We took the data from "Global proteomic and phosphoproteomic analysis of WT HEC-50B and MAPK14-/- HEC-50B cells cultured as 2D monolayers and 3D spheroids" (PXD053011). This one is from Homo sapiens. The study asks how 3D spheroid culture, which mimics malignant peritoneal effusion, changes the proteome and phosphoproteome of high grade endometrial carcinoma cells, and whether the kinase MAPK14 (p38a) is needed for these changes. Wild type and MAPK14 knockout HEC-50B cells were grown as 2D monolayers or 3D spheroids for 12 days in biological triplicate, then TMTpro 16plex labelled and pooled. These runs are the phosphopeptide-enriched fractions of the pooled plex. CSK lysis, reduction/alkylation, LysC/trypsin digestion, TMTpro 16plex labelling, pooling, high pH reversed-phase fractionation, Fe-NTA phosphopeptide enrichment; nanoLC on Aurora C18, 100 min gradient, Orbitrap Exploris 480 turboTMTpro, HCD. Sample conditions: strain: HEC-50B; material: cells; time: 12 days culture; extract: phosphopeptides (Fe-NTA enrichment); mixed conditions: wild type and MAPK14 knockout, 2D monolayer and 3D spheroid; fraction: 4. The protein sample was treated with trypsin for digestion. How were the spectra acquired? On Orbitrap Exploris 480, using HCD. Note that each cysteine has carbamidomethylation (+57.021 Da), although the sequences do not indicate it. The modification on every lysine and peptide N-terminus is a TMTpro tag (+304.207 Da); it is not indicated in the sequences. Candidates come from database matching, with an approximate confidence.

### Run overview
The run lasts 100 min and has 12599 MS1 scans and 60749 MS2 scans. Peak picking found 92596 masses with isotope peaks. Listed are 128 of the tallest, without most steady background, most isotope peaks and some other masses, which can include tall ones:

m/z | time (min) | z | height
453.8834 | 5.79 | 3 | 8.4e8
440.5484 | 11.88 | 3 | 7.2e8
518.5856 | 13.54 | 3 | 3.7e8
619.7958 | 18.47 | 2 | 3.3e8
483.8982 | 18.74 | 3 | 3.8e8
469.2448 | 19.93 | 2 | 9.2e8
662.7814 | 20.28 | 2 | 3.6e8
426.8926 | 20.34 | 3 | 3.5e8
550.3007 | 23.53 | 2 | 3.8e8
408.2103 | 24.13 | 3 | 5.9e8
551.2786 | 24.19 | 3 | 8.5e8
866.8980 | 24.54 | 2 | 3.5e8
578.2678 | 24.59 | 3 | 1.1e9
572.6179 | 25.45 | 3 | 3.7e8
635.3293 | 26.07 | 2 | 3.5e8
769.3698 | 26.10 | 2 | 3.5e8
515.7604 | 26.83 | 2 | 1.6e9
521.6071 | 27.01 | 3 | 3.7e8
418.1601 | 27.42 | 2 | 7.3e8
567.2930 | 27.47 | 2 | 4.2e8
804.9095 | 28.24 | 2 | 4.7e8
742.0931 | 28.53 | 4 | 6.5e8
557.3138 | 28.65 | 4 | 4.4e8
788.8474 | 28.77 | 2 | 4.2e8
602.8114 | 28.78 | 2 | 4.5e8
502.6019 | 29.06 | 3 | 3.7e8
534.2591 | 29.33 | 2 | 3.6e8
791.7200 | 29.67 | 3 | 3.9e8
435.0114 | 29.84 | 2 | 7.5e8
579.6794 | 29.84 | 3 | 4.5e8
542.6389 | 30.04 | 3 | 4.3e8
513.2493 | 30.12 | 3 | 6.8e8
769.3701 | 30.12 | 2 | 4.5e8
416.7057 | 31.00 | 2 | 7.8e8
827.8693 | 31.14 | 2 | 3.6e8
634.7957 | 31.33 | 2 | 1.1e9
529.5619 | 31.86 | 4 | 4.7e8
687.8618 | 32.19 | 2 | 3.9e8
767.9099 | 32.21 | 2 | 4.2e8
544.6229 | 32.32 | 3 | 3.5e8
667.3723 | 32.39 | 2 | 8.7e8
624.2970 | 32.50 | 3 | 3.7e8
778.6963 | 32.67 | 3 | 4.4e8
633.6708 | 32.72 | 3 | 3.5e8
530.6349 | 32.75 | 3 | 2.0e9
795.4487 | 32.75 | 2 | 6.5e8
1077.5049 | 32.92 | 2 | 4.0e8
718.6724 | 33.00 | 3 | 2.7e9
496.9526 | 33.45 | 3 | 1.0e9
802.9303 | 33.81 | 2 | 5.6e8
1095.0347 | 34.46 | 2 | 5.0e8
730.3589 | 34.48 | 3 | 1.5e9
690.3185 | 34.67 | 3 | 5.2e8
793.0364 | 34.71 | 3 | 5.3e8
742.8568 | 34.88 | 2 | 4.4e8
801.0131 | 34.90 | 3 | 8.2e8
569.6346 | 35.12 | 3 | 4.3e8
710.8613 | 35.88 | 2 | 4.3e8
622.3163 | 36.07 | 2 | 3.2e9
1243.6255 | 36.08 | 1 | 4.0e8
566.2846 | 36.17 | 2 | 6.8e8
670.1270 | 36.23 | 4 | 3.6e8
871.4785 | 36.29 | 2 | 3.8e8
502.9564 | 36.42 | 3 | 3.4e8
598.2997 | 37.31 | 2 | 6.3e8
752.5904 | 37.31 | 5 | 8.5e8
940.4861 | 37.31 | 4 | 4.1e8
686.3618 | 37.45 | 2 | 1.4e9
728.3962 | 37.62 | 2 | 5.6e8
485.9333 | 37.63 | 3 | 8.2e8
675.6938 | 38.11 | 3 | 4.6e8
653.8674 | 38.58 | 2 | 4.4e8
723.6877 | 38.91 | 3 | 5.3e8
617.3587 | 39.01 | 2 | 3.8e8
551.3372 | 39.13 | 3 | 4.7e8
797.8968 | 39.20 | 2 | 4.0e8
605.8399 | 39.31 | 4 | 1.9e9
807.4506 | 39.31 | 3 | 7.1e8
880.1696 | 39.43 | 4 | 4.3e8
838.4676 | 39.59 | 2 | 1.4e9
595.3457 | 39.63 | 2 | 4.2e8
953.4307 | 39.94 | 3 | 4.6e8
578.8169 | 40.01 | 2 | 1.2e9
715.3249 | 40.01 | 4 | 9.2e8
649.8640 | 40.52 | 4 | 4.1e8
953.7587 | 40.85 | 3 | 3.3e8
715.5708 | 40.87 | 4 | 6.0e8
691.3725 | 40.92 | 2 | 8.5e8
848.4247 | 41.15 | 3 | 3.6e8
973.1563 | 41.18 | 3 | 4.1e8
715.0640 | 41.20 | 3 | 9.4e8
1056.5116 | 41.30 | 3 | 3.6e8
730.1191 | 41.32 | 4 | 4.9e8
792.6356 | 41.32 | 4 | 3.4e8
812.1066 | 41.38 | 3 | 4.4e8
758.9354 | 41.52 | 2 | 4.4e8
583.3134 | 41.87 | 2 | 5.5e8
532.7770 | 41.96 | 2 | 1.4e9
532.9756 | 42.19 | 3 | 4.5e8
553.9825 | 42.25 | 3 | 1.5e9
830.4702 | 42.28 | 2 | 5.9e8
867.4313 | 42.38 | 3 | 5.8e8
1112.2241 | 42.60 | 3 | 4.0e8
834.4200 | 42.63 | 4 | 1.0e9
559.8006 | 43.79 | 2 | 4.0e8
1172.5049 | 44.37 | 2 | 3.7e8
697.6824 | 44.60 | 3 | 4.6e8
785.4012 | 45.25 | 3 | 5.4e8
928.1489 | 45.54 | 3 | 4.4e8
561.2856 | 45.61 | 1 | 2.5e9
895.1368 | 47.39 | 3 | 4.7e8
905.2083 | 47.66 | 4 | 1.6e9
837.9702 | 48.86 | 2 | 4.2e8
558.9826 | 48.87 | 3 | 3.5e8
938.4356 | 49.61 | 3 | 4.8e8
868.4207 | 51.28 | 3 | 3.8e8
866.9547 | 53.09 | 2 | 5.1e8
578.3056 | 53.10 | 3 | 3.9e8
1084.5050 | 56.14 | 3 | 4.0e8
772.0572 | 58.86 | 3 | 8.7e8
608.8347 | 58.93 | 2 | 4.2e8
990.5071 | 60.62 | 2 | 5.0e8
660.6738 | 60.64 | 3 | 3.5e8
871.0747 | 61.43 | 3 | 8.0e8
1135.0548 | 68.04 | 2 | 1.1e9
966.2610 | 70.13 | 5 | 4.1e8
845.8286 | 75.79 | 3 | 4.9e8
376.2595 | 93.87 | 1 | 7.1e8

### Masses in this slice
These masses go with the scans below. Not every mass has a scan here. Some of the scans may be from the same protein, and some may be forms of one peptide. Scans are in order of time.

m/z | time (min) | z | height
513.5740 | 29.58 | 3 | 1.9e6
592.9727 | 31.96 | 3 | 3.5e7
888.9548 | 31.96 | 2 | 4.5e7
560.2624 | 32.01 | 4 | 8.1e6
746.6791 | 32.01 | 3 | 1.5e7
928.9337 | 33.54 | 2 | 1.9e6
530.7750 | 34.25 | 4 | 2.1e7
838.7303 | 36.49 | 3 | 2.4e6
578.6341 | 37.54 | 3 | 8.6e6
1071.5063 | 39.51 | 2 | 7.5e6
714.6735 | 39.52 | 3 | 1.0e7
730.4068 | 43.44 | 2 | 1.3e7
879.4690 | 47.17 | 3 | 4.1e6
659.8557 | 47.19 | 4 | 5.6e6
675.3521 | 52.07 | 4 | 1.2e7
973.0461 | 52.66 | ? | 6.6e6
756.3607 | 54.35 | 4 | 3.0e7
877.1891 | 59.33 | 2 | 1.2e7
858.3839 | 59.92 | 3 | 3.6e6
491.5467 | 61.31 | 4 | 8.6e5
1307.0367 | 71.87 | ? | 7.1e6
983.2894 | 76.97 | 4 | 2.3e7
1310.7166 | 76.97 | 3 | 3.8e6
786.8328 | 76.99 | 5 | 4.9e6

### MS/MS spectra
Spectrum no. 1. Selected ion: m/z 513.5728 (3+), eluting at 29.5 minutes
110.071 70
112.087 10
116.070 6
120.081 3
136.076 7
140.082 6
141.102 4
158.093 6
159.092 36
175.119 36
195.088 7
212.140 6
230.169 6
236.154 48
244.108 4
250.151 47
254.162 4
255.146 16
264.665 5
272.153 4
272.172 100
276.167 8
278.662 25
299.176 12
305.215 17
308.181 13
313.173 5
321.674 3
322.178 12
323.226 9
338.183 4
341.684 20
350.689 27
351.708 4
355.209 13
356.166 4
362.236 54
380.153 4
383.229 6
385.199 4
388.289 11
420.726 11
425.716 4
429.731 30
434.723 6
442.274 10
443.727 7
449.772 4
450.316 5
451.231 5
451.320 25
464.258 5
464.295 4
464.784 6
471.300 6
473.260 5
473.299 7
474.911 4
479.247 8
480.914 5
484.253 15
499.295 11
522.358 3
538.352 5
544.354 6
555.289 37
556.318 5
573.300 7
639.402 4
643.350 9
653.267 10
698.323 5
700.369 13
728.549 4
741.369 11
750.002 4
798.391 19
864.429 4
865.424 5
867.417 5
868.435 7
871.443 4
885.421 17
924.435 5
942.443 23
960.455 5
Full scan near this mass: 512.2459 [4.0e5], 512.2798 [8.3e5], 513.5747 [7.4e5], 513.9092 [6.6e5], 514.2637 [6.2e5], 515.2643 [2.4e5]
Proposed sequence: GHGSGWAET[Phospho]PR
Est. probability: 99%
Assigned peaks:
| m/z | ion |
|---|---|
| 110.071 | H immonium |
| 112.087 | R-NH3 immonium |
| 158.093 | y1-NH3 |
| 159.092 | W immonium |
| 175.119 | y1 |
| 195.088 | internal HG |
| 244.108 | internal GW |
| 250.151 | b2 2+ |
| 254.162 | y2-H2O |
| 255.146 | y2-NH3 |
| 272.172 | y2 |
| 278.662 | b3 2+ |
| 305.215 | cleaved tag |
| 313.173 | b4-H2O 2+ |
| 322.178 | b4 2+ |
| 341.684 | b5-H2O 2+ |
| 350.689 | b5 2+ |
| 355.209 | y3-H3PO4 |
| 362.236 | b1 |
| 434.723 | b6-H2O 2+ |
| 443.727 | b6 2+ |
| 471.300 | a2 |
| 479.247 | b7 2+ |
| 480.914 | p-H3PO4 3+ |
| 484.253 | y4-H3PO4 |
| 499.295 | b2 |
| 555.289 | y5-H3PO4 |
| 556.318 | b3 |
| 643.350 | b4 |
| 653.267 | y5 |
| 700.369 | b5 |
| 741.369 | y6-H3PO4 |
| 798.391 | y7-H3PO4 |
| 868.435 | b6-H2O |
| 885.421 | y8-H3PO4 |
| 942.443 | y9-H3PO4 |

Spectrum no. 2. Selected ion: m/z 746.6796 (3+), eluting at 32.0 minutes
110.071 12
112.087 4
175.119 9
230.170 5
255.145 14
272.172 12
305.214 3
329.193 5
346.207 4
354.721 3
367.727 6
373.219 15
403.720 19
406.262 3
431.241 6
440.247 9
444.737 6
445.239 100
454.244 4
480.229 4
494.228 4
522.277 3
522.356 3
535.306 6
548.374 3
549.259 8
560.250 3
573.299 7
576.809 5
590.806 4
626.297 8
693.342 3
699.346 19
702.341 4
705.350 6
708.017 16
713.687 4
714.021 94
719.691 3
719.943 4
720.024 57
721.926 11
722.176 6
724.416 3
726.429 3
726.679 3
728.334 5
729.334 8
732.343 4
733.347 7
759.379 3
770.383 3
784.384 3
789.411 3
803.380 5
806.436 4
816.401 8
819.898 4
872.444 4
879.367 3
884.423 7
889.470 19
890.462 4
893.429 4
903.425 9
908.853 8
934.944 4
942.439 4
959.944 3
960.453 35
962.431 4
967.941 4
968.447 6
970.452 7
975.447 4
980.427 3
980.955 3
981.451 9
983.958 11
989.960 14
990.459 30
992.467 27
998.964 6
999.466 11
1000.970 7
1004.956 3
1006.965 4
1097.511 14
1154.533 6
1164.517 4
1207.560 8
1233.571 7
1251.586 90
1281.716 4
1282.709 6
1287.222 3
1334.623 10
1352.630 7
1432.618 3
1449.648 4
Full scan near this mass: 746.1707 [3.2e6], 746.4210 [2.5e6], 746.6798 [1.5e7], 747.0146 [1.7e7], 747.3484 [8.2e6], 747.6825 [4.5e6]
Proposed sequence: TERDT[Phospho]PGHGSGWAETPR
Est. probability: 99%
Assigned peaks:
| m/z | ion |
|---|---|
| 110.071 | H immonium |
| 112.087 | R-NH3 immonium |
| 175.119 | y1 |
| 255.145 | y2-NH3 |
| 272.172 | y2 |
| 305.214 | cleaved tag |
| 346.207 | b3 2+ |
| 373.219 | y3 |
| 403.720 | b4 2+ |
| 406.262 | b1 |
| 445.239 | b5-H3PO4 2+ |
| 494.228 | b5 2+ |
| 522.277 | b7-H3PO4 2+ |
| 535.306 | b2 |
| 549.259 | y10 2+ |
| 573.299 | y5 |
| 590.806 | b8-H3PO4 2+ |
| 626.297 | y12 2+ |
| 714.021 | p-H3PO4 3+ |
| 759.379 | y6 |
| 784.384 | b12-H3PO4 2+ |
| 789.411 | b4-NH3 |
| 803.380 | y15-H3PO4 2+ |
| 806.436 | b4 |
| 816.401 | y7 |
| 819.898 | b13-H3PO4 2+ |
| 884.423 | b14-H3PO4 2+ |
| 889.470 | b5-H3PO4 |
| 903.425 | y8 |
| 934.944 | b15-H3PO4 2+ |
| 942.439 | y9-H2O |
| 960.453 | y9 |
| 1097.511 | y10 |
| 1154.533 | y11 |
| 1233.571 | y12-H2O |
| 1251.586 | y12 |
| 1334.623 | y13-H3PO4 |
| 1449.648 | y14-H3PO4 |

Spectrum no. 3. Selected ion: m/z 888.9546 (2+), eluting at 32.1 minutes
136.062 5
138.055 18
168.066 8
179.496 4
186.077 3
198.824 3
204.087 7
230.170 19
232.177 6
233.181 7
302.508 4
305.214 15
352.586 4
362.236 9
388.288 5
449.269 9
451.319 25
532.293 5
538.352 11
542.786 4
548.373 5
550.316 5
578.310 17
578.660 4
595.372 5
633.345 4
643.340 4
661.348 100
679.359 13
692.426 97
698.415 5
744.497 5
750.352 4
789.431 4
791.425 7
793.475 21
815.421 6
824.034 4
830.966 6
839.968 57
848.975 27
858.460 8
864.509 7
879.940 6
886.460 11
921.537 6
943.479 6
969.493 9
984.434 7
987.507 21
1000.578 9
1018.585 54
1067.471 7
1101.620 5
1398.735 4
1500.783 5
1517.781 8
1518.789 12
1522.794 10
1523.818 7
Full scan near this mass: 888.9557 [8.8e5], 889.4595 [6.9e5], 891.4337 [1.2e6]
Proposed sequence: GSET[Phospho]PGATPGSK
Est. probability: 99%
Assigned peaks:
| m/z | ion |
|---|---|
| 305.214 | cleaved tag |
| 362.236 | b1 |
| 449.269 | b2 |
| 451.319 | y1 |
| 538.352 | y2 |
| 550.316 | a3 |
| 578.310 | b3 |
| 595.372 | y3 |
| 661.348 | b4-H3PO4 |
| 692.426 | y4 |
| 793.475 | y5 |
| 815.421 | b6-H3PO4 |
| 839.968 | p-H3PO4 2+ |
| 864.509 | y6 |
| 879.940 | p-H2O 2+ |
| 886.460 | b7-H3PO4 |
| 921.537 | y7 |
| 984.434 | b7 |
| 987.507 | b8-H3PO4 |
| 1000.578 | y8-H2O |
| 1018.585 | y8 |
| 1067.471 | b8-H2O |
| 1101.620 | y9-H3PO4 |

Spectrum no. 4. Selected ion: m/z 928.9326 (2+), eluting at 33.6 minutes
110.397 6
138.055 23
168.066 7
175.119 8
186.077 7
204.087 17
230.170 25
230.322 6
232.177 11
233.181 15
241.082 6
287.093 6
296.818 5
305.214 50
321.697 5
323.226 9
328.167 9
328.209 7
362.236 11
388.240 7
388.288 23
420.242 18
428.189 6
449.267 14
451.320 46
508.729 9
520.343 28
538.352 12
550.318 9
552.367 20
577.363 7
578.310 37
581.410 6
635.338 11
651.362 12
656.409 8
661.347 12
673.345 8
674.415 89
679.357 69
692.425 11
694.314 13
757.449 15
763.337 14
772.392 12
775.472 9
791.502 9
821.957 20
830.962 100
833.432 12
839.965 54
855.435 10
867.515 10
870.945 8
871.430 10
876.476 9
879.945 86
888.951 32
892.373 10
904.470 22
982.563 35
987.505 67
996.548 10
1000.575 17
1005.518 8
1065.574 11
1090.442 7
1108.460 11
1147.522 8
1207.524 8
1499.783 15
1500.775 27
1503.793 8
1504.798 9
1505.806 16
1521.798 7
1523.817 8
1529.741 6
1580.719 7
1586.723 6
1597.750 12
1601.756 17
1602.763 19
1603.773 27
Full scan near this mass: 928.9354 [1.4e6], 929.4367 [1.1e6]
Against scan 3, the neutral mass is about 79.96 Da heavier. The peaks in common include scan 3's b1, b2, b3 and y1. Shifted by that mass: that scan's y4 to 772.392.
Proposed sequence: GSETPGAT[Phospho]PGS[Phospho]K
Est. probability: 90%
Assigned peaks:
| m/z | ion |
|---|---|
| 305.214 | cleaved tag |
| 362.236 | b1 |
| 449.267 | b2 |
| 451.320 | y1 |
| 520.343 | y2-H3PO4 |
| 550.318 | a3 |
| 577.363 | y3-H3PO4 |
| 578.310 | b3 |
| 651.362 | a4 |
| 661.347 | b4-H2O |
| 674.415 | y4-H3PO4 |
| 679.357 | b4 |
| 772.392 | y4 |
| 833.432 | b6 |
| 855.435 | y5-H3PO4 |
| 876.476 | a7 |
| 879.945 | p-H3PO4 2+ |
| 904.470 | b7 |
| 987.505 | b8-H3PO4 |

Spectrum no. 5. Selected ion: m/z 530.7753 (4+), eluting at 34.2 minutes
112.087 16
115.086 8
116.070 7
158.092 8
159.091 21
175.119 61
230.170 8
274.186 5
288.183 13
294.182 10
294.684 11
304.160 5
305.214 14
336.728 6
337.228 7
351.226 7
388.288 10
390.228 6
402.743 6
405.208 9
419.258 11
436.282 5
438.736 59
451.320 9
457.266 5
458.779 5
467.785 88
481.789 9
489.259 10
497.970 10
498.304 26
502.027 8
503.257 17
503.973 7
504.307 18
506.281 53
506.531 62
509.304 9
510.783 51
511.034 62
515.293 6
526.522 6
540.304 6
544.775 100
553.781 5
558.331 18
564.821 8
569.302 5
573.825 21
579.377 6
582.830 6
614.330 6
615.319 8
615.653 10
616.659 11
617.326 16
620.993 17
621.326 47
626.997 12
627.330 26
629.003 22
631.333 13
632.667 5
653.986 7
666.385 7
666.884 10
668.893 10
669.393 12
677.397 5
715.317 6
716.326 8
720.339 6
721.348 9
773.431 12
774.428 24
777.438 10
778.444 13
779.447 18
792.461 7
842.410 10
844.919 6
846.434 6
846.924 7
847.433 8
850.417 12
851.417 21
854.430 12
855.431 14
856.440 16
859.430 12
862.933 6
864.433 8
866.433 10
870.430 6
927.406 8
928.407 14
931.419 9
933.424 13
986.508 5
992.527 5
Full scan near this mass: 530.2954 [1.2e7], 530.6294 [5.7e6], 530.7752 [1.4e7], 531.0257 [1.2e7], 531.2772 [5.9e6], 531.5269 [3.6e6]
Proposed sequence: NRWDET[Phospho]PKTER
Est. probability: 99%
Assigned peaks:
| m/z | ion |
|---|---|
| 112.087 | R-NH3 immonium |
| 158.092 | y1-NH3 |
| 159.091 | W immonium |
| 175.119 | y1 |
| 288.183 | b2 2+ |
| 304.160 | y2 |
| 305.214 | cleaved tag |
| 405.208 | y3 |
| 419.258 | b1 |
| 438.736 | b4 2+ |
| 458.779 | y5-H2O 2+ |
| 467.785 | y5 2+ |
| 503.257 | b5 2+ |
| 506.281 | p-H3PO4 4+ |
| 506.531 | p-H3PO4 4+ 13C |
| 509.304 | y6-H3PO4 2+ |
| 526.522 | p-NH3 4+ |
| 544.775 | b6-H3PO4 2+ |
| 558.331 | b2-NH3 |
| 573.825 | y7-H3PO4 2+ |
| 631.333 | y8-H3PO4 2+ |
| 842.410 | y10-H2O 2+ |
| 851.417 | y10 2+ |
| 859.430 | b4-NH3 |

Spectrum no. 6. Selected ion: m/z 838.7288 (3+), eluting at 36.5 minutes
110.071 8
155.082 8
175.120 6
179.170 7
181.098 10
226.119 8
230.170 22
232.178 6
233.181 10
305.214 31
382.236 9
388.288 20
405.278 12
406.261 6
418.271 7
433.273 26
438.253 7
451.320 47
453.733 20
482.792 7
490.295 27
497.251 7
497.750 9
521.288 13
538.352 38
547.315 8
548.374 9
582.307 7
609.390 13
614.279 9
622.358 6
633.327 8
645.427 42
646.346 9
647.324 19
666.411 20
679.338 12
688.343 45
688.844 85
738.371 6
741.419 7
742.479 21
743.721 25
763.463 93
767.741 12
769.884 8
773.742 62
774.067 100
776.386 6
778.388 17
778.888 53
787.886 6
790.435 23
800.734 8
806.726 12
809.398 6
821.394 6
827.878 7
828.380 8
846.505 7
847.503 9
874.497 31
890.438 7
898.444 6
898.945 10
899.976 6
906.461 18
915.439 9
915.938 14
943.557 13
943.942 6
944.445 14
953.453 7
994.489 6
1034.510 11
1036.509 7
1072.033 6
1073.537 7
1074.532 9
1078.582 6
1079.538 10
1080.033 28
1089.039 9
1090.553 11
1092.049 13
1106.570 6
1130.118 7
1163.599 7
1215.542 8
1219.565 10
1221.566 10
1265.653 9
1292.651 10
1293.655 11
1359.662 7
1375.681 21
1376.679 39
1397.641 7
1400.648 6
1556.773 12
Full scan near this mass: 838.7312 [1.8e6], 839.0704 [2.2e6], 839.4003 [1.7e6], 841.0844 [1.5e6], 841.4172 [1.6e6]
Proposed sequence: TDRGGDSIGET[Phospho]PT[Phospho]PGASK
Est. probability: 99%
Assigned peaks:
| m/z | ion |
|---|---|
| 226.119 | internal PGA |
| 305.214 | cleaved tag |
| 382.236 | y5 2+ |
| 406.261 | b1 |
| 451.320 | y1 |
| 453.733 | b6 2+ |
| 497.251 | b7 2+ |
| 521.288 | b2 |
| 538.352 | y2 |
| 582.307 | b9 2+ |
| 609.390 | y3 |
| 666.411 | y4 |
| 688.343 | b11-H3PO4 2+ |
| 763.463 | y5 |
| 846.505 | y6-H3PO4 |
| 906.461 | b6 |
| 943.557 | y7-H3PO4 |
| 1078.582 | a8 |
| 1106.570 | b8 |
| 1163.599 | b9 |
| 1292.651 | b10 |
| 1293.655 | b10 13C |
| 1375.681 | b11-H3PO4 |

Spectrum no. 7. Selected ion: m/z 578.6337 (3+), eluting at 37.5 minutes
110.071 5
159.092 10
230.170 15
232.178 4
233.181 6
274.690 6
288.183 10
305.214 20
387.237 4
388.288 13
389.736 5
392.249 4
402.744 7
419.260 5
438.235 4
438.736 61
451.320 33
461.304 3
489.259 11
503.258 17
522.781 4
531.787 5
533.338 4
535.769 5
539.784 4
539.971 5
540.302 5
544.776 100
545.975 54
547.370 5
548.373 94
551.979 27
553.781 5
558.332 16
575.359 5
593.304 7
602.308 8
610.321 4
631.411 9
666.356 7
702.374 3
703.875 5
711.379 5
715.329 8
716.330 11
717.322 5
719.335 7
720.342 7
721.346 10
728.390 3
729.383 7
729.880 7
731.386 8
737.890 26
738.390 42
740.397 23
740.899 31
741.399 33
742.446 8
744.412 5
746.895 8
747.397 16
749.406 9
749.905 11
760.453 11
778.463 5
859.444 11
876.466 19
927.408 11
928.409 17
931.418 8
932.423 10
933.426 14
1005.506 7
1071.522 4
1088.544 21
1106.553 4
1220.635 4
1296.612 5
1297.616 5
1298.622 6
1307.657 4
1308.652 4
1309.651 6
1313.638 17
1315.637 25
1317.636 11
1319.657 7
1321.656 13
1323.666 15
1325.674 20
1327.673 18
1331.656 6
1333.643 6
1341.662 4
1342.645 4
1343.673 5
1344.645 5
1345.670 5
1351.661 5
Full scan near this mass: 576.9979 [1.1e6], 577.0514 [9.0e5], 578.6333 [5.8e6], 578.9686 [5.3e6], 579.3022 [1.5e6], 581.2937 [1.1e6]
Relative to scan 5, this peptide measures about 386.19 Da lighter. The peaks in common include scan 5's b1, b2 2+, b4 2+ and b5 2+. Moved by the same mass, divided by the ion's charge: scan 5's y5 2+ to 274.690 (y2 2+ here).
Proposed sequence: NRWDET[Phospho]PK
Est. probability: 99%
Assigned peaks:
| m/z | ion |
|---|---|
| 159.092 | W immonium |
| 274.690 | y2 2+ |
| 288.183 | b2 2+ |
| 305.214 | cleaved tag |
| 419.260 | b1 |
| 438.736 | b4 2+ |
| 451.320 | y1 |
| 503.258 | b5 2+ |
| 544.776 | b6-H3PO4 2+ |
| 545.975 | p-H3PO4 3+ |
| 548.373 | y2 |
| 558.332 | b2-NH3 |
| 575.359 | b2 |
| 593.304 | b7-H3PO4 2+ |
| 631.411 | y3-H3PO4 |
| 711.379 | y3-H2O |
| 729.383 | y3 |
| 744.412 | b3-NH3 |
| 760.453 | y4-H3PO4 |
| 859.444 | b4-NH3 |
| 876.466 | b4 |
| 1005.506 | b5 |
| 1088.544 | b6-H3PO4 |
| 1297.616 | y7-H2O |
| 1298.622 | y7-NH3 |
| 1315.637 | y7 |

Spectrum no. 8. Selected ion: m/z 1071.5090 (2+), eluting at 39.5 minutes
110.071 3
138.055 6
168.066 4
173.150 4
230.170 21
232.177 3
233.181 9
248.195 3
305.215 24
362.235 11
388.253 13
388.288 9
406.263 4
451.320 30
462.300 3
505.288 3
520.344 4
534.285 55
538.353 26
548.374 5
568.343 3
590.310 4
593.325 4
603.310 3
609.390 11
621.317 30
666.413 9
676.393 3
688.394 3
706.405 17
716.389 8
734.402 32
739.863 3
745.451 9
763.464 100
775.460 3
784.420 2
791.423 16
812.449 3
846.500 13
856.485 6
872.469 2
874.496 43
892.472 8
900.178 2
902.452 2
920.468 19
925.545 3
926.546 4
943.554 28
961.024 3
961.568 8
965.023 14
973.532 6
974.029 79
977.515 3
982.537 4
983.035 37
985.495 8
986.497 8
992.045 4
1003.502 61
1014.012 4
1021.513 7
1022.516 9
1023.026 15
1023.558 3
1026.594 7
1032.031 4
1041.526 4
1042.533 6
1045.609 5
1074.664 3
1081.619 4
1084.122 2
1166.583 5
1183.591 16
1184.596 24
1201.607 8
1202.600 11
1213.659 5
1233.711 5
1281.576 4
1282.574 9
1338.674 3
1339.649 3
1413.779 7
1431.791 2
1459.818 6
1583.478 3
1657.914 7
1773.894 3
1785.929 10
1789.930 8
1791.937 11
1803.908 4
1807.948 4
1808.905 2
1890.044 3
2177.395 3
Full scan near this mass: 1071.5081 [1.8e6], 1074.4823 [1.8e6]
Compared with scan 6, the neutral mass is about 372.16 Da lighter. The peaks in common include that scan's y1, y2, y3, y4 and y5. Moved by the same mass: scan 6's b8 to 734.402 (b5 here), b9 to 791.423 (b6 here).
Proposed sequence: GGDSIGET[Phospho]PT[Phospho]PGASK
Est. probability: 99%
Assigned peaks:
| m/z | ion |
|---|---|
| 305.215 | cleaved tag |
| 362.235 | b1 |
| 451.320 | y1 |
| 520.344 | y2-H2O |
| 534.285 | b3 |
| 538.353 | y2 |
| 593.325 | a4 |
| 603.310 | b4-H2O |
| 609.390 | y3 |
| 621.317 | b4 |
| 666.413 | y4 |
| 706.405 | a5 |
| 716.389 | b5-H2O |
| 734.402 | b5 |
| 745.451 | y5-H2O |
| 763.464 | y5 |
| 791.423 | b6 |
| 846.500 | y6-H3PO4 |
| 892.472 | a7 |
| 902.452 | b7-H2O |
| 920.468 | b7 |
| 943.554 | y7-H3PO4 |
| 1003.502 | b8-H3PO4 |
| 1022.516 | p-H3PO4 2+ |
| 1023.026 | p-H3PO4 2+ 13C |
| 1041.526 | y7 |
| 1281.576 | b10-H3PO4 |

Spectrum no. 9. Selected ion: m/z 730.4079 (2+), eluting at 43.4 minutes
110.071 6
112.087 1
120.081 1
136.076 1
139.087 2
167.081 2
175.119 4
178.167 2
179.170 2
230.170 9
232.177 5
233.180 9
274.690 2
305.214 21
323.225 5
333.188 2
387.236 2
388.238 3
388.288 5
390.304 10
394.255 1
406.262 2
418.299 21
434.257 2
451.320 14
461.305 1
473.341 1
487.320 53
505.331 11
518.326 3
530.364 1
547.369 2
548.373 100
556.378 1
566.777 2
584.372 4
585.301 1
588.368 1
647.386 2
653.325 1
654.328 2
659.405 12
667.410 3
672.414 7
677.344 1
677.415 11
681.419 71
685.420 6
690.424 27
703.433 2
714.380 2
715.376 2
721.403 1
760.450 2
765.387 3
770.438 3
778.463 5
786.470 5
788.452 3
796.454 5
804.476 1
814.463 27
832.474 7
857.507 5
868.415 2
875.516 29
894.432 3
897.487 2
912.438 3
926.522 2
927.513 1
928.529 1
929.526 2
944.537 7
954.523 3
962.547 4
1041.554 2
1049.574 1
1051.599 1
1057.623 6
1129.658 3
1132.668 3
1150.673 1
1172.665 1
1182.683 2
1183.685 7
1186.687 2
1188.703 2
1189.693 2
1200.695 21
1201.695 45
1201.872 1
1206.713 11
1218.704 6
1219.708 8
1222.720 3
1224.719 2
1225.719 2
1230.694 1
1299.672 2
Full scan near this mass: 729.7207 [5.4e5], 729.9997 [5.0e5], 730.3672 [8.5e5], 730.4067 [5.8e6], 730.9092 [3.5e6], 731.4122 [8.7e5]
Proposed sequence: LS[Phospho]PTEPK
Est. probability: 99%
Assigned peaks:
| m/z | ion |
|---|---|
| 305.214 | cleaved tag |
| 390.304 | a1 |
| 418.299 | b1 |
| 451.320 | y1 |
| 487.320 | b2-H3PO4 |
| 530.364 | y2-H2O |
| 548.373 | y2 |
| 584.372 | b3-H3PO4 |
| 585.301 | b2 |
| 659.405 | y3-H2O |
| 677.415 | y3 |
| 681.419 | p-H3PO4 2+ |
| 685.420 | b4-H3PO4 |
| 721.403 | p-H2O 2+ |
| 760.450 | y4-H2O |
| 765.387 | b4-H2O |
| 778.463 | y4 |
| 814.463 | b5-H3PO4 |
| 857.507 | y5-H2O |
| 875.516 | y5 |
| 894.432 | b5-H2O |
| 912.438 | b5 |
| 944.537 | y6-H3PO4 |

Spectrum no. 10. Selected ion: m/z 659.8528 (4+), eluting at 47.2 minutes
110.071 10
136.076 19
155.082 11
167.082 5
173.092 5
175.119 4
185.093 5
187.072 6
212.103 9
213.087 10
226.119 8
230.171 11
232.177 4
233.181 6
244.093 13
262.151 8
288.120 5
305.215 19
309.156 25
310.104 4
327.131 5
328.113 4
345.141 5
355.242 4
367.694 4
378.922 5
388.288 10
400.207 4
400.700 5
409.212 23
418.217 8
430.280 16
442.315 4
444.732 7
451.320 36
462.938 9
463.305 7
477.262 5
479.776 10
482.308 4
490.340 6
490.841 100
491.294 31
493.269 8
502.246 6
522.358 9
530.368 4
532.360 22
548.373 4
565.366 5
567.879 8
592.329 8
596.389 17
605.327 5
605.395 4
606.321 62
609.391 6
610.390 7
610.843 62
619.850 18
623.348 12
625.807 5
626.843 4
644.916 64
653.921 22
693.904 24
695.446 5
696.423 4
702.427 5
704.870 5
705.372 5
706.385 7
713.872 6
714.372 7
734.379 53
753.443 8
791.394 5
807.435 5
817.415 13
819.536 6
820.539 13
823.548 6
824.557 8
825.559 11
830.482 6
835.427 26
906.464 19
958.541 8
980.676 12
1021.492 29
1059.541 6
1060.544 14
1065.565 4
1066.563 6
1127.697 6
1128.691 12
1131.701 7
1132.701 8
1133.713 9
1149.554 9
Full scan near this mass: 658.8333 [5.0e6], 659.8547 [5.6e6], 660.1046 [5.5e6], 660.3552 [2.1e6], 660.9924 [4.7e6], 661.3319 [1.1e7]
Proposed sequence: WDQTADQTPGAT[Phospho]PKK
Est. probability: 99%
Assigned peaks:
| m/z | ion |
|---|---|
| 155.082 | internal PG |
| 173.092 | internal TA |
| 187.072 | internal AD |
| 226.119 | internal PGA |
| 244.093 | internal DQ |
| 288.120 | internal TAD |
| 305.215 | cleaved tag |
| 327.131 | internal DQT-H2O |
| 345.141 | internal DQT |
| 442.315 | y2 2+ |
| 451.320 | y1 |
| 462.938 | y7 3+ |
| 490.841 | y3 2+ |
| 491.294 | b1 |
| 532.360 | y4-H3PO4 2+ |
| 567.879 | y5-H3PO4 2+ |
| 596.389 | y6-H3PO4 2+ |
| 606.321 | b2 |
| 644.916 | y7-H3PO4 2+ |
| 693.904 | y7 2+ |
| 695.446 | y8-H3PO4 2+ |
| 706.385 | a3 |
| 734.379 | b3 |
| 807.435 | a4 |
| 817.415 | b4-H2O |
| 835.427 | b4 |
| 906.464 | b5 |
| 980.676 | y3 |
| 1021.492 | b6 |
| 1149.554 | b7 |

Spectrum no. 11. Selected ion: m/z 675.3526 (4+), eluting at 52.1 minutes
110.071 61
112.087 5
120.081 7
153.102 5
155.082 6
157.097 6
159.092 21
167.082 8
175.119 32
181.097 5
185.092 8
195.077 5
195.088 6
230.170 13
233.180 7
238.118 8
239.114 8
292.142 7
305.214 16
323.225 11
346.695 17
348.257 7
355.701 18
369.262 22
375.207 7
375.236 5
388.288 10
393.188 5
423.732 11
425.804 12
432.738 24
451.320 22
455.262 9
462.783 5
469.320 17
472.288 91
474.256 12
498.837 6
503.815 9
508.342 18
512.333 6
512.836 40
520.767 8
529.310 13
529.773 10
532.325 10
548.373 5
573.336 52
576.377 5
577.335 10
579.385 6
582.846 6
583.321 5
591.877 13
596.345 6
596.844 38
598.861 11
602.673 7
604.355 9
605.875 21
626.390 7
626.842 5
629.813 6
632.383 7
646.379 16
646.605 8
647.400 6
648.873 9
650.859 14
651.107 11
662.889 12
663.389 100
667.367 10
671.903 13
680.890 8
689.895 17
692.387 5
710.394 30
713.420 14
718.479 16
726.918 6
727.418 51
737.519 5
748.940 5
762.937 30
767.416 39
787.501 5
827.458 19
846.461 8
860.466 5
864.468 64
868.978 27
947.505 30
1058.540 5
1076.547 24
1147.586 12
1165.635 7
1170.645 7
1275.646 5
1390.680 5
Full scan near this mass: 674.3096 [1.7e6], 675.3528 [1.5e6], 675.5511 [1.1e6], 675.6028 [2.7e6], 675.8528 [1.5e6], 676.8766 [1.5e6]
Proposed sequence: KLSSWDQAET[Phospho]PGHTPSLR
Est. probability: 99%
Assigned peaks:
| m/z | ion |
|---|---|
| 110.071 | H immonium |
| 112.087 | R-NH3 immonium |
| 155.082 | internal PG |
| 157.097 | internal PS-CO |
| 159.092 | W immonium |
| 167.082 | internal PS-H2O |
| 175.119 | y1 |
| 185.092 | internal PS |
| 195.088 | internal GH |
| 239.114 | internal HT |
| 292.142 | internal PGH |
| 305.214 | cleaved tag |
| 346.695 | y6-H2O 2+ |
| 355.701 | y6 2+ |
| 369.262 | b1 2+ |
| 375.207 | y7-H2O 2+ |
| 375.236 | y3 |
| 393.188 | internal PGHT |
| 423.732 | y8-H2O 2+ |
| 425.804 | b2 2+ |
| 432.738 | y8 2+ |
| 455.262 | y4-NH3 |
| 469.320 | b3 2+ |
| 472.288 | y4 |
| 474.256 | y9-H3PO4 2+ |
| 512.836 | b4 2+ |
| 573.336 | y5 |
| 605.875 | b5 2+ |
| 650.859 | p-H3PO4 4+ |
| 651.107 | p-H3PO4 4+ 13C |
| 663.389 | b6 2+ |
| 692.387 | y6-H2O |
| 710.394 | y6 |
| 727.418 | b7 2+ |
| 737.519 | b1 |
| 762.937 | b8 2+ |
| 767.416 | y7 |
| 827.458 | b9 2+ |
| 846.461 | y8-H2O |
| 864.468 | y8 |
| 868.978 | b10-H3PO4 2+ |
| 947.505 | y9-H3PO4 |
| 1076.547 | y10-H3PO4 |
| 1147.586 | y11-H3PO4 |
| 1275.646 | y12-H3PO4 |
| 1390.680 | y13-H3PO4 |

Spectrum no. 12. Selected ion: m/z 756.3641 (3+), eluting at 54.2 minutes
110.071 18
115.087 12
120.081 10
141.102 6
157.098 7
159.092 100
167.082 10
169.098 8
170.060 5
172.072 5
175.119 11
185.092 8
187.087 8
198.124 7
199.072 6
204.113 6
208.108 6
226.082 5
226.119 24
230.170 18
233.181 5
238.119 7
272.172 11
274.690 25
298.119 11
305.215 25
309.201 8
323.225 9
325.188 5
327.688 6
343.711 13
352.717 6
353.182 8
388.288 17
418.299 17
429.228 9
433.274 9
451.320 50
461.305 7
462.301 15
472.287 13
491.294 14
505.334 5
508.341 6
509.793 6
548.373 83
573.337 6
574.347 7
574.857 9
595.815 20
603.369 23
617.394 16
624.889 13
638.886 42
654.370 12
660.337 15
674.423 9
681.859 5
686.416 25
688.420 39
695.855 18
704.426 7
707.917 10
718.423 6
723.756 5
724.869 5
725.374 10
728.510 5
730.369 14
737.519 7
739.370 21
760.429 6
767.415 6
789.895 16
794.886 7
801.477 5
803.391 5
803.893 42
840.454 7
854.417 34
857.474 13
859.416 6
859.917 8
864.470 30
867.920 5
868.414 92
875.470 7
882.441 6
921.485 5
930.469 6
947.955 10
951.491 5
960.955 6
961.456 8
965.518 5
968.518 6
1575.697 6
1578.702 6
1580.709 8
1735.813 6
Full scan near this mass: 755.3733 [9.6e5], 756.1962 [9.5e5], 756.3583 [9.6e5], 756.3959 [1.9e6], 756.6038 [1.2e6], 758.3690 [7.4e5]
Proposed sequence: LSS[Phospho]WDQAETPGHTPSLR at M+1
Est. probability: 80%
Close rivals: LSS[Phospho]WDQ[Deamidated]AETPGHTPSLR, probability 10%; LS[Phospho]SWDQAETPGHTPSLR at M+1, probability 5%
Assigned peaks for the first candidate:
| m/z | ion |
|---|---|
| 110.071 | H immonium |
| 159.092 | W immonium |
| 175.119 | y1 |
| 305.215 | cleaved tag |
| 418.299 | b1 |
| 472.287 | y4 |
| 505.334 | b2 |
| 573.337 | y5 |
| 574.347 | b3-H3PO4 |
| 760.429 | b4-H3PO4 |
| 767.415 | y7 |
| 864.470 | y8 |
| 875.470 | b5-H3PO4 |
| 965.518 | y9 |

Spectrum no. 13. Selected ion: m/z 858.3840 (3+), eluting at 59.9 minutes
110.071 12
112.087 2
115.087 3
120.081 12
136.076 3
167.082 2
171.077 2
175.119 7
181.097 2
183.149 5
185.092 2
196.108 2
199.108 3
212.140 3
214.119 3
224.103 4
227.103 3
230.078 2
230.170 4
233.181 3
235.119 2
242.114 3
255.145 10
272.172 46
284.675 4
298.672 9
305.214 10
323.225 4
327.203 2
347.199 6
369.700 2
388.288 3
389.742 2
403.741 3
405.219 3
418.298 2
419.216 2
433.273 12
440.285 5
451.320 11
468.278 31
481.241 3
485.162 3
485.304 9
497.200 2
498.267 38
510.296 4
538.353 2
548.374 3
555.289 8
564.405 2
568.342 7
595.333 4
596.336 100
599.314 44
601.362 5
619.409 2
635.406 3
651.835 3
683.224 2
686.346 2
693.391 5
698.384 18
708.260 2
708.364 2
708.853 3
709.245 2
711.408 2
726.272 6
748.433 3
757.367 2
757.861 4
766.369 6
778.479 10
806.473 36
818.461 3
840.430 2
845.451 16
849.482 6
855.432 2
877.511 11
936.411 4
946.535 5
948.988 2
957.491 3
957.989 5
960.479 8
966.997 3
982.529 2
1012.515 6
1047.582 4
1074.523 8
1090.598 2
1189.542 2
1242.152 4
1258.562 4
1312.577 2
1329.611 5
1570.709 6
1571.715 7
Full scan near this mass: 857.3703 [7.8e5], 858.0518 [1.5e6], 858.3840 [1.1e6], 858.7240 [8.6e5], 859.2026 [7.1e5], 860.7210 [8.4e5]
Proposed sequence: YQPLAS[Phospho]TAS[Phospho]DNDFVTPEPR at M+1
Est. probability: 85%
Close rivals: YQPLAST[Phospho]AS[Phospho]DNDFVTPEPR at M+1, probability 10%
Positional isomers that this scan does not fully resolve.
Assigned peaks for the first candidate:
| m/z | ion |
|---|---|
| 112.087 | R-NH3 immonium |
| 120.081 | F immonium |
| 136.076 | Y immonium |
| 175.119 | y1 |
| 181.097 | internal TP-H2O |
| 199.108 | internal TP |
| 227.103 | internal PE |
| 230.078 | internal DN |
| 255.145 | y2-NH3 |
| 272.172 | y2 |
| 305.214 | cleaved tag |
| 440.285 | a1 |
| 468.278 | b1 |
| 481.241 | y4-NH3 |
| 498.267 | y4 |
| 568.342 | a2 |
| 596.336 | b2 |
| 599.314 | y5 |
| 693.391 | b3 |
| 698.384 | y6 |
| 778.479 | a4 |
| 806.473 | b4 |
| 845.451 | y7 |
| 877.511 | b5 |
| 946.535 | b6-H3PO4 |
| 960.479 | y8 |
| 1047.582 | b7-H3PO4 |
| 1074.523 | y9 |
| 1189.542 | y10 |
| 1258.562 | y11-H3PO4 |
| 1329.611 | y12-H3PO4 |

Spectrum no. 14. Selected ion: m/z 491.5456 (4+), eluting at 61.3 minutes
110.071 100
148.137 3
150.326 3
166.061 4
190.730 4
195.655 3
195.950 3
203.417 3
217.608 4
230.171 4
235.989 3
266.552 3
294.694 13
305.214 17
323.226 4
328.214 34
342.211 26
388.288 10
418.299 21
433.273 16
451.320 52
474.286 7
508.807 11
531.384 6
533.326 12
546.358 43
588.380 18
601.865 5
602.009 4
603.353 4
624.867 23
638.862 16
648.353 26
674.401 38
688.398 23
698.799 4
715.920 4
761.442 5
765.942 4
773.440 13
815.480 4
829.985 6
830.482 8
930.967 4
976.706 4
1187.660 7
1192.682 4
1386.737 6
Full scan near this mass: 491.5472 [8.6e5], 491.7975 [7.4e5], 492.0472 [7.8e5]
Proposed sequence: LDDLVRPYVHK
Est. probability: 99%
Assigned peaks:
| m/z | ion |
|---|---|
| 110.071 | H immonium |
| 294.694 | y2 2+ |
| 305.214 | cleaved tag |
| 418.299 | b1 |
| 451.320 | y1 |
| 474.286 | y5 2+ |
| 508.807 | b6 2+ |
| 533.326 | b2 |
| 588.380 | y2 |
| 601.865 | y7 2+ |
| 638.862 | b8 2+ |
| 648.353 | b3 |
| 688.398 | b9 2+ |
| 715.920 | y9 2+ |
| 761.442 | b4 |
| 773.440 | y10 2+ |

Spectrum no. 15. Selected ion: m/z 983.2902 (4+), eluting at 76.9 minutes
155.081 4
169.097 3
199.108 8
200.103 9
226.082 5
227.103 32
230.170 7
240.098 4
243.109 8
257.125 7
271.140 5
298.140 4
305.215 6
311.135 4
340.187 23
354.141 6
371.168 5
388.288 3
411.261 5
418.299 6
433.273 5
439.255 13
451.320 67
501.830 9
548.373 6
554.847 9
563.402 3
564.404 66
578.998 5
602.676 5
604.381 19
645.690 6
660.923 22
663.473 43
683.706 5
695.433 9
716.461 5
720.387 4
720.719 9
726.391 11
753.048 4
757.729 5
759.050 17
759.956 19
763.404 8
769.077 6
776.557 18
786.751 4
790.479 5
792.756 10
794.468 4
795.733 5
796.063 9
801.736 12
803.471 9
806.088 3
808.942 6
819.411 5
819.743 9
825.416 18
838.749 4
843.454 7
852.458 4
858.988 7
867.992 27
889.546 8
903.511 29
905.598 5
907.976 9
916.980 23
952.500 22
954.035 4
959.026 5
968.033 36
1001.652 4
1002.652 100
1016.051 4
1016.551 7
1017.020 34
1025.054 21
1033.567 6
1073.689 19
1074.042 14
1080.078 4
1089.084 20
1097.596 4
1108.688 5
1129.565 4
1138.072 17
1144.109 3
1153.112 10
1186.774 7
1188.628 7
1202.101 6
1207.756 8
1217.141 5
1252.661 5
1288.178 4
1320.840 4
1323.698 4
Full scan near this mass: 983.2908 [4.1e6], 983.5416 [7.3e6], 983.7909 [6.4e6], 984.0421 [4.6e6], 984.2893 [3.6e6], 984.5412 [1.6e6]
Proposed sequence: IKEEVLS[Phospho]ESEAENQQAGAAALAPEIVIK
Est. probability: 99%
Assigned peaks:
| m/z | ion |
|---|---|
| 169.097 | internal AP |
| 199.108 | internal PE-CO |
| 200.103 | internal QA |
| 227.103 | internal PE |
| 243.109 | internal NQ |
| 257.125 | internal QQ |
| 271.140 | internal AGAA |
| 298.140 | internal APE |
| 305.215 | cleaved tag |
| 340.187 | internal PEI |
| 371.168 | internal NQQ |
| 418.299 | b1 |
| 439.255 | internal PEIV |
| 451.320 | y1 |
| 501.830 | y6 2+ |
| 554.847 | b4 2+ |
| 564.404 | y2 |
| 604.381 | b5 2+ |
| 660.923 | b6 2+ |
| 663.473 | y3 |
| 695.433 | b7-H3PO4 2+ |
| 759.956 | b8-H3PO4 2+ |
| 776.557 | y4 |
| 803.471 | b9-H3PO4 2+ |
| 808.942 | b8 2+ |
| 843.454 | b9-H2O 2+ |
| 852.458 | b9 2+ |
| 867.992 | b10-H3PO4 2+ |
| 903.511 | b11-H3PO4 2+ |
| 905.598 | y5 |
| 907.976 | b10-H2O 2+ |
| 916.980 | b10 2+ |
| 952.500 | b11 2+ |
| 968.033 | b12-H3PO4 2+ |
| 1002.652 | y6 |
| 1017.020 | b12 2+ |
| 1025.054 | b13-H3PO4 2+ |
| 1073.689 | y7 |
| 1074.042 | b13 2+ |
| 1089.084 | b14-H3PO4 2+ |
| 1108.688 | b4 |
| 1129.565 | b14-NH3 2+ |
| 1138.072 | b14 2+ |
| 1153.112 | b15-H3PO4 2+ |
| 1186.774 | y8 |
| 1188.628 | b16-H3PO4 2+ |
| 1202.101 | b15 2+ |
| 1207.756 | b5 |
| 1217.141 | b17-H3PO4 2+ |
| 1252.661 | b18-H3PO4 2+ |
| 1288.178 | b19-H3PO4 2+ |
| 1320.840 | b6 |
| 1323.698 | b20-H3PO4 2+ |

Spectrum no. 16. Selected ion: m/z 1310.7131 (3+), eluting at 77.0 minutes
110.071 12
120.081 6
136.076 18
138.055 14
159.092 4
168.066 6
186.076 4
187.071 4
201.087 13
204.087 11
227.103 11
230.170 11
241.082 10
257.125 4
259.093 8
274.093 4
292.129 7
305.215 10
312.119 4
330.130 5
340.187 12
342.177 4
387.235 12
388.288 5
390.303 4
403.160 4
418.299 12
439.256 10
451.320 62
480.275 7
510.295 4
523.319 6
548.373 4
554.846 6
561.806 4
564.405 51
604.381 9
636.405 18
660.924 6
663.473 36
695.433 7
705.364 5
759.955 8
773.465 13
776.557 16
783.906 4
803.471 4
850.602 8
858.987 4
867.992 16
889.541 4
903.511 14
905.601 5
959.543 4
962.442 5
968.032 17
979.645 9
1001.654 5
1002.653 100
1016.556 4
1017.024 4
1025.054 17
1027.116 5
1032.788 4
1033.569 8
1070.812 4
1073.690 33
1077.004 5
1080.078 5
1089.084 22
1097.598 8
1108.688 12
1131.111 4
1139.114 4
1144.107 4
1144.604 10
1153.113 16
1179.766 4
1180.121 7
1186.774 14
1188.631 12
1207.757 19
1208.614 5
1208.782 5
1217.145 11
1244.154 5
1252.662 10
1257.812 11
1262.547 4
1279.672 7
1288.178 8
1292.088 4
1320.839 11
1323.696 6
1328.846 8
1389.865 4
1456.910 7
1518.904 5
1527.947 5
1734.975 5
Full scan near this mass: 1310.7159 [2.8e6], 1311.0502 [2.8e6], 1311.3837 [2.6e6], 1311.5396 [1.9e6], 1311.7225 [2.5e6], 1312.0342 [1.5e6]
Same neutral mass as scan 15, at another charge and at about the same time. The peaks in common include scan 15's y1, y2, y3, y4, y5, y6, y7 and y8.
Proposed sequence: IKEEVLS[Phospho]ESEAENQQAGAAALAPEIVIK
Est. probability: 98%
Assigned peaks:
| m/z | ion |
|---|---|
| 201.087 | internal EA |
| 227.103 | internal PE |
| 241.082 | internal EE-H2O |
| 257.125 | internal QQ |
| 259.093 | internal EE |
| 305.215 | cleaved tag |
| 312.119 | internal EAE-H2O |
| 330.130 | internal EAE |
| 340.187 | internal PEI |
| 390.303 | a1 |
| 418.299 | b1 |
| 439.256 | internal PEIV |
| 451.320 | y1 |
| 554.846 | b4 2+ |
| 564.405 | y2 |
| 604.381 | b5 2+ |
| 660.924 | b6 2+ |
| 663.473 | y3 |
| 695.433 | b7-H3PO4 2+ |
| 759.955 | b8-H3PO4 2+ |
| 776.557 | y4 |
| 803.471 | b9-H3PO4 2+ |
| 850.602 | b2 |
| 867.992 | b10-H3PO4 2+ |
| 903.511 | b11-H3PO4 2+ |
| 905.601 | y5 |
| 968.032 | b12-H3PO4 2+ |
| 979.645 | b3 |
| 1002.653 | y6 |
| 1017.024 | b12 2+ |
| 1025.054 | b13-H3PO4 2+ |
| 1073.690 | y7 |
| 1089.084 | b14-H3PO4 2+ |
| 1108.688 | b4 |
| 1153.113 | b15-H3PO4 2+ |
| 1179.766 | a5 |
| 1186.774 | y8 |
| 1188.631 | b16-H3PO4 2+ |
| 1207.757 | b5 |
| 1217.145 | b17-H3PO4 2+ |
| 1252.662 | b18-H3PO4 2+ |
| 1257.812 | y9 |
| 1288.178 | b19-H3PO4 2+ |
| 1320.839 | b6 |
| 1323.696 | b20-H3PO4 2+ |
| 1328.846 | y10 |
| 1389.865 | b7-H3PO4 |
| 1456.910 | y12 |
| 1518.904 | b8-H3PO4 |
| 1527.947 | y13 |
| 1734.975 | b10-H3PO4 |

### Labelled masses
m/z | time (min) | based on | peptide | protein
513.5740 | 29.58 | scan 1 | GHGSGWAET[Phospho]PR | SF3B1
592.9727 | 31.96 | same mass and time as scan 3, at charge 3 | GSET[Phospho]PGATPGSK | SF3B1
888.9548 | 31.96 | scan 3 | GSET[Phospho]PGATPGSK | SF3B1
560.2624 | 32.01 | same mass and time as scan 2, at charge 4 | TERDT[Phospho]PGHGSGWAETPR | SF3B1
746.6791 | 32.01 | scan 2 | TERDT[Phospho]PGHGSGWAETPR | SF3B1
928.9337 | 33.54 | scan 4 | GSETPGAT[Phospho]PGS[Phospho]K | SF3B1
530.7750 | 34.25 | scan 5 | NRWDET[Phospho]PKTER | SF3B1
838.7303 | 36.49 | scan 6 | TDRGGDSIGET[Phospho]PT[Phospho]PGASK | SF3B1
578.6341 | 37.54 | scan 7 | NRWDET[Phospho]PK | SF3B1
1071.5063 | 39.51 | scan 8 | GGDSIGET[Phospho]PT[Phospho]PGASK | SF3B1
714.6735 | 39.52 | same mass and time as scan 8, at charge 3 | GGDSIGET[Phospho]PT[Phospho]PGASK | SF3B1
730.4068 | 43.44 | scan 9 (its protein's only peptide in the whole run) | LS[Phospho]PTEPK | SCAMP3 (rests on one peptide)
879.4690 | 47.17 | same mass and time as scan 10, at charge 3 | WDQTADQTPGAT[Phospho]PKK | SF3B1
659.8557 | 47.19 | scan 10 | WDQTADQTPGAT[Phospho]PKK | SF3B1
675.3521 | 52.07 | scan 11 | KLSSWDQAET[Phospho]PGHTPSLR | SF3B1
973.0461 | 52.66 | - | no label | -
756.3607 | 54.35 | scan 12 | LSS[Phospho]WDQAETPGHTPSLR at M+1 (modification uncertain) | SF3B1
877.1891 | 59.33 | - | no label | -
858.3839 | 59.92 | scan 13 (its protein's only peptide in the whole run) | YQPLAS[Phospho]TAS[Phospho]DNDFVTPEPR at M+1 (site uncertain) | NCAPD2 (rests on one peptide)
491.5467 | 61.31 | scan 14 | LDDLVRPYVHK | SF3B1
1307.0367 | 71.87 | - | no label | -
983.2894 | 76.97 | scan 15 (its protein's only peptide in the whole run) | IKEEVLS[Phospho]ESEAENQQAGAAALAPEIVIK | ANAPC4 (rests on one peptide)
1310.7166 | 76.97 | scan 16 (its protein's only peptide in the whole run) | IKEEVLS[Phospho]ESEAENQQAGAAALAPEIVIK | ANAPC4 (rests on one peptide)
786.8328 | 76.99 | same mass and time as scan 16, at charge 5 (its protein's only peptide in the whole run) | IKEEVLS[Phospho]ESEAENQQAGAAALAPEIVIK | ANAPC4 (rests on one peptide)

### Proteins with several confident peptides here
- Scans 1, 2, 3, 4, 5, 6, 7, 8, 10, 11, 12 and 14: 11 peptides of Splicing factor 3B subunit 1 (SF3B1, O75533). These scans cover residues 200-231, 241-252, 291-333 and 563-573 of its 1304 residues.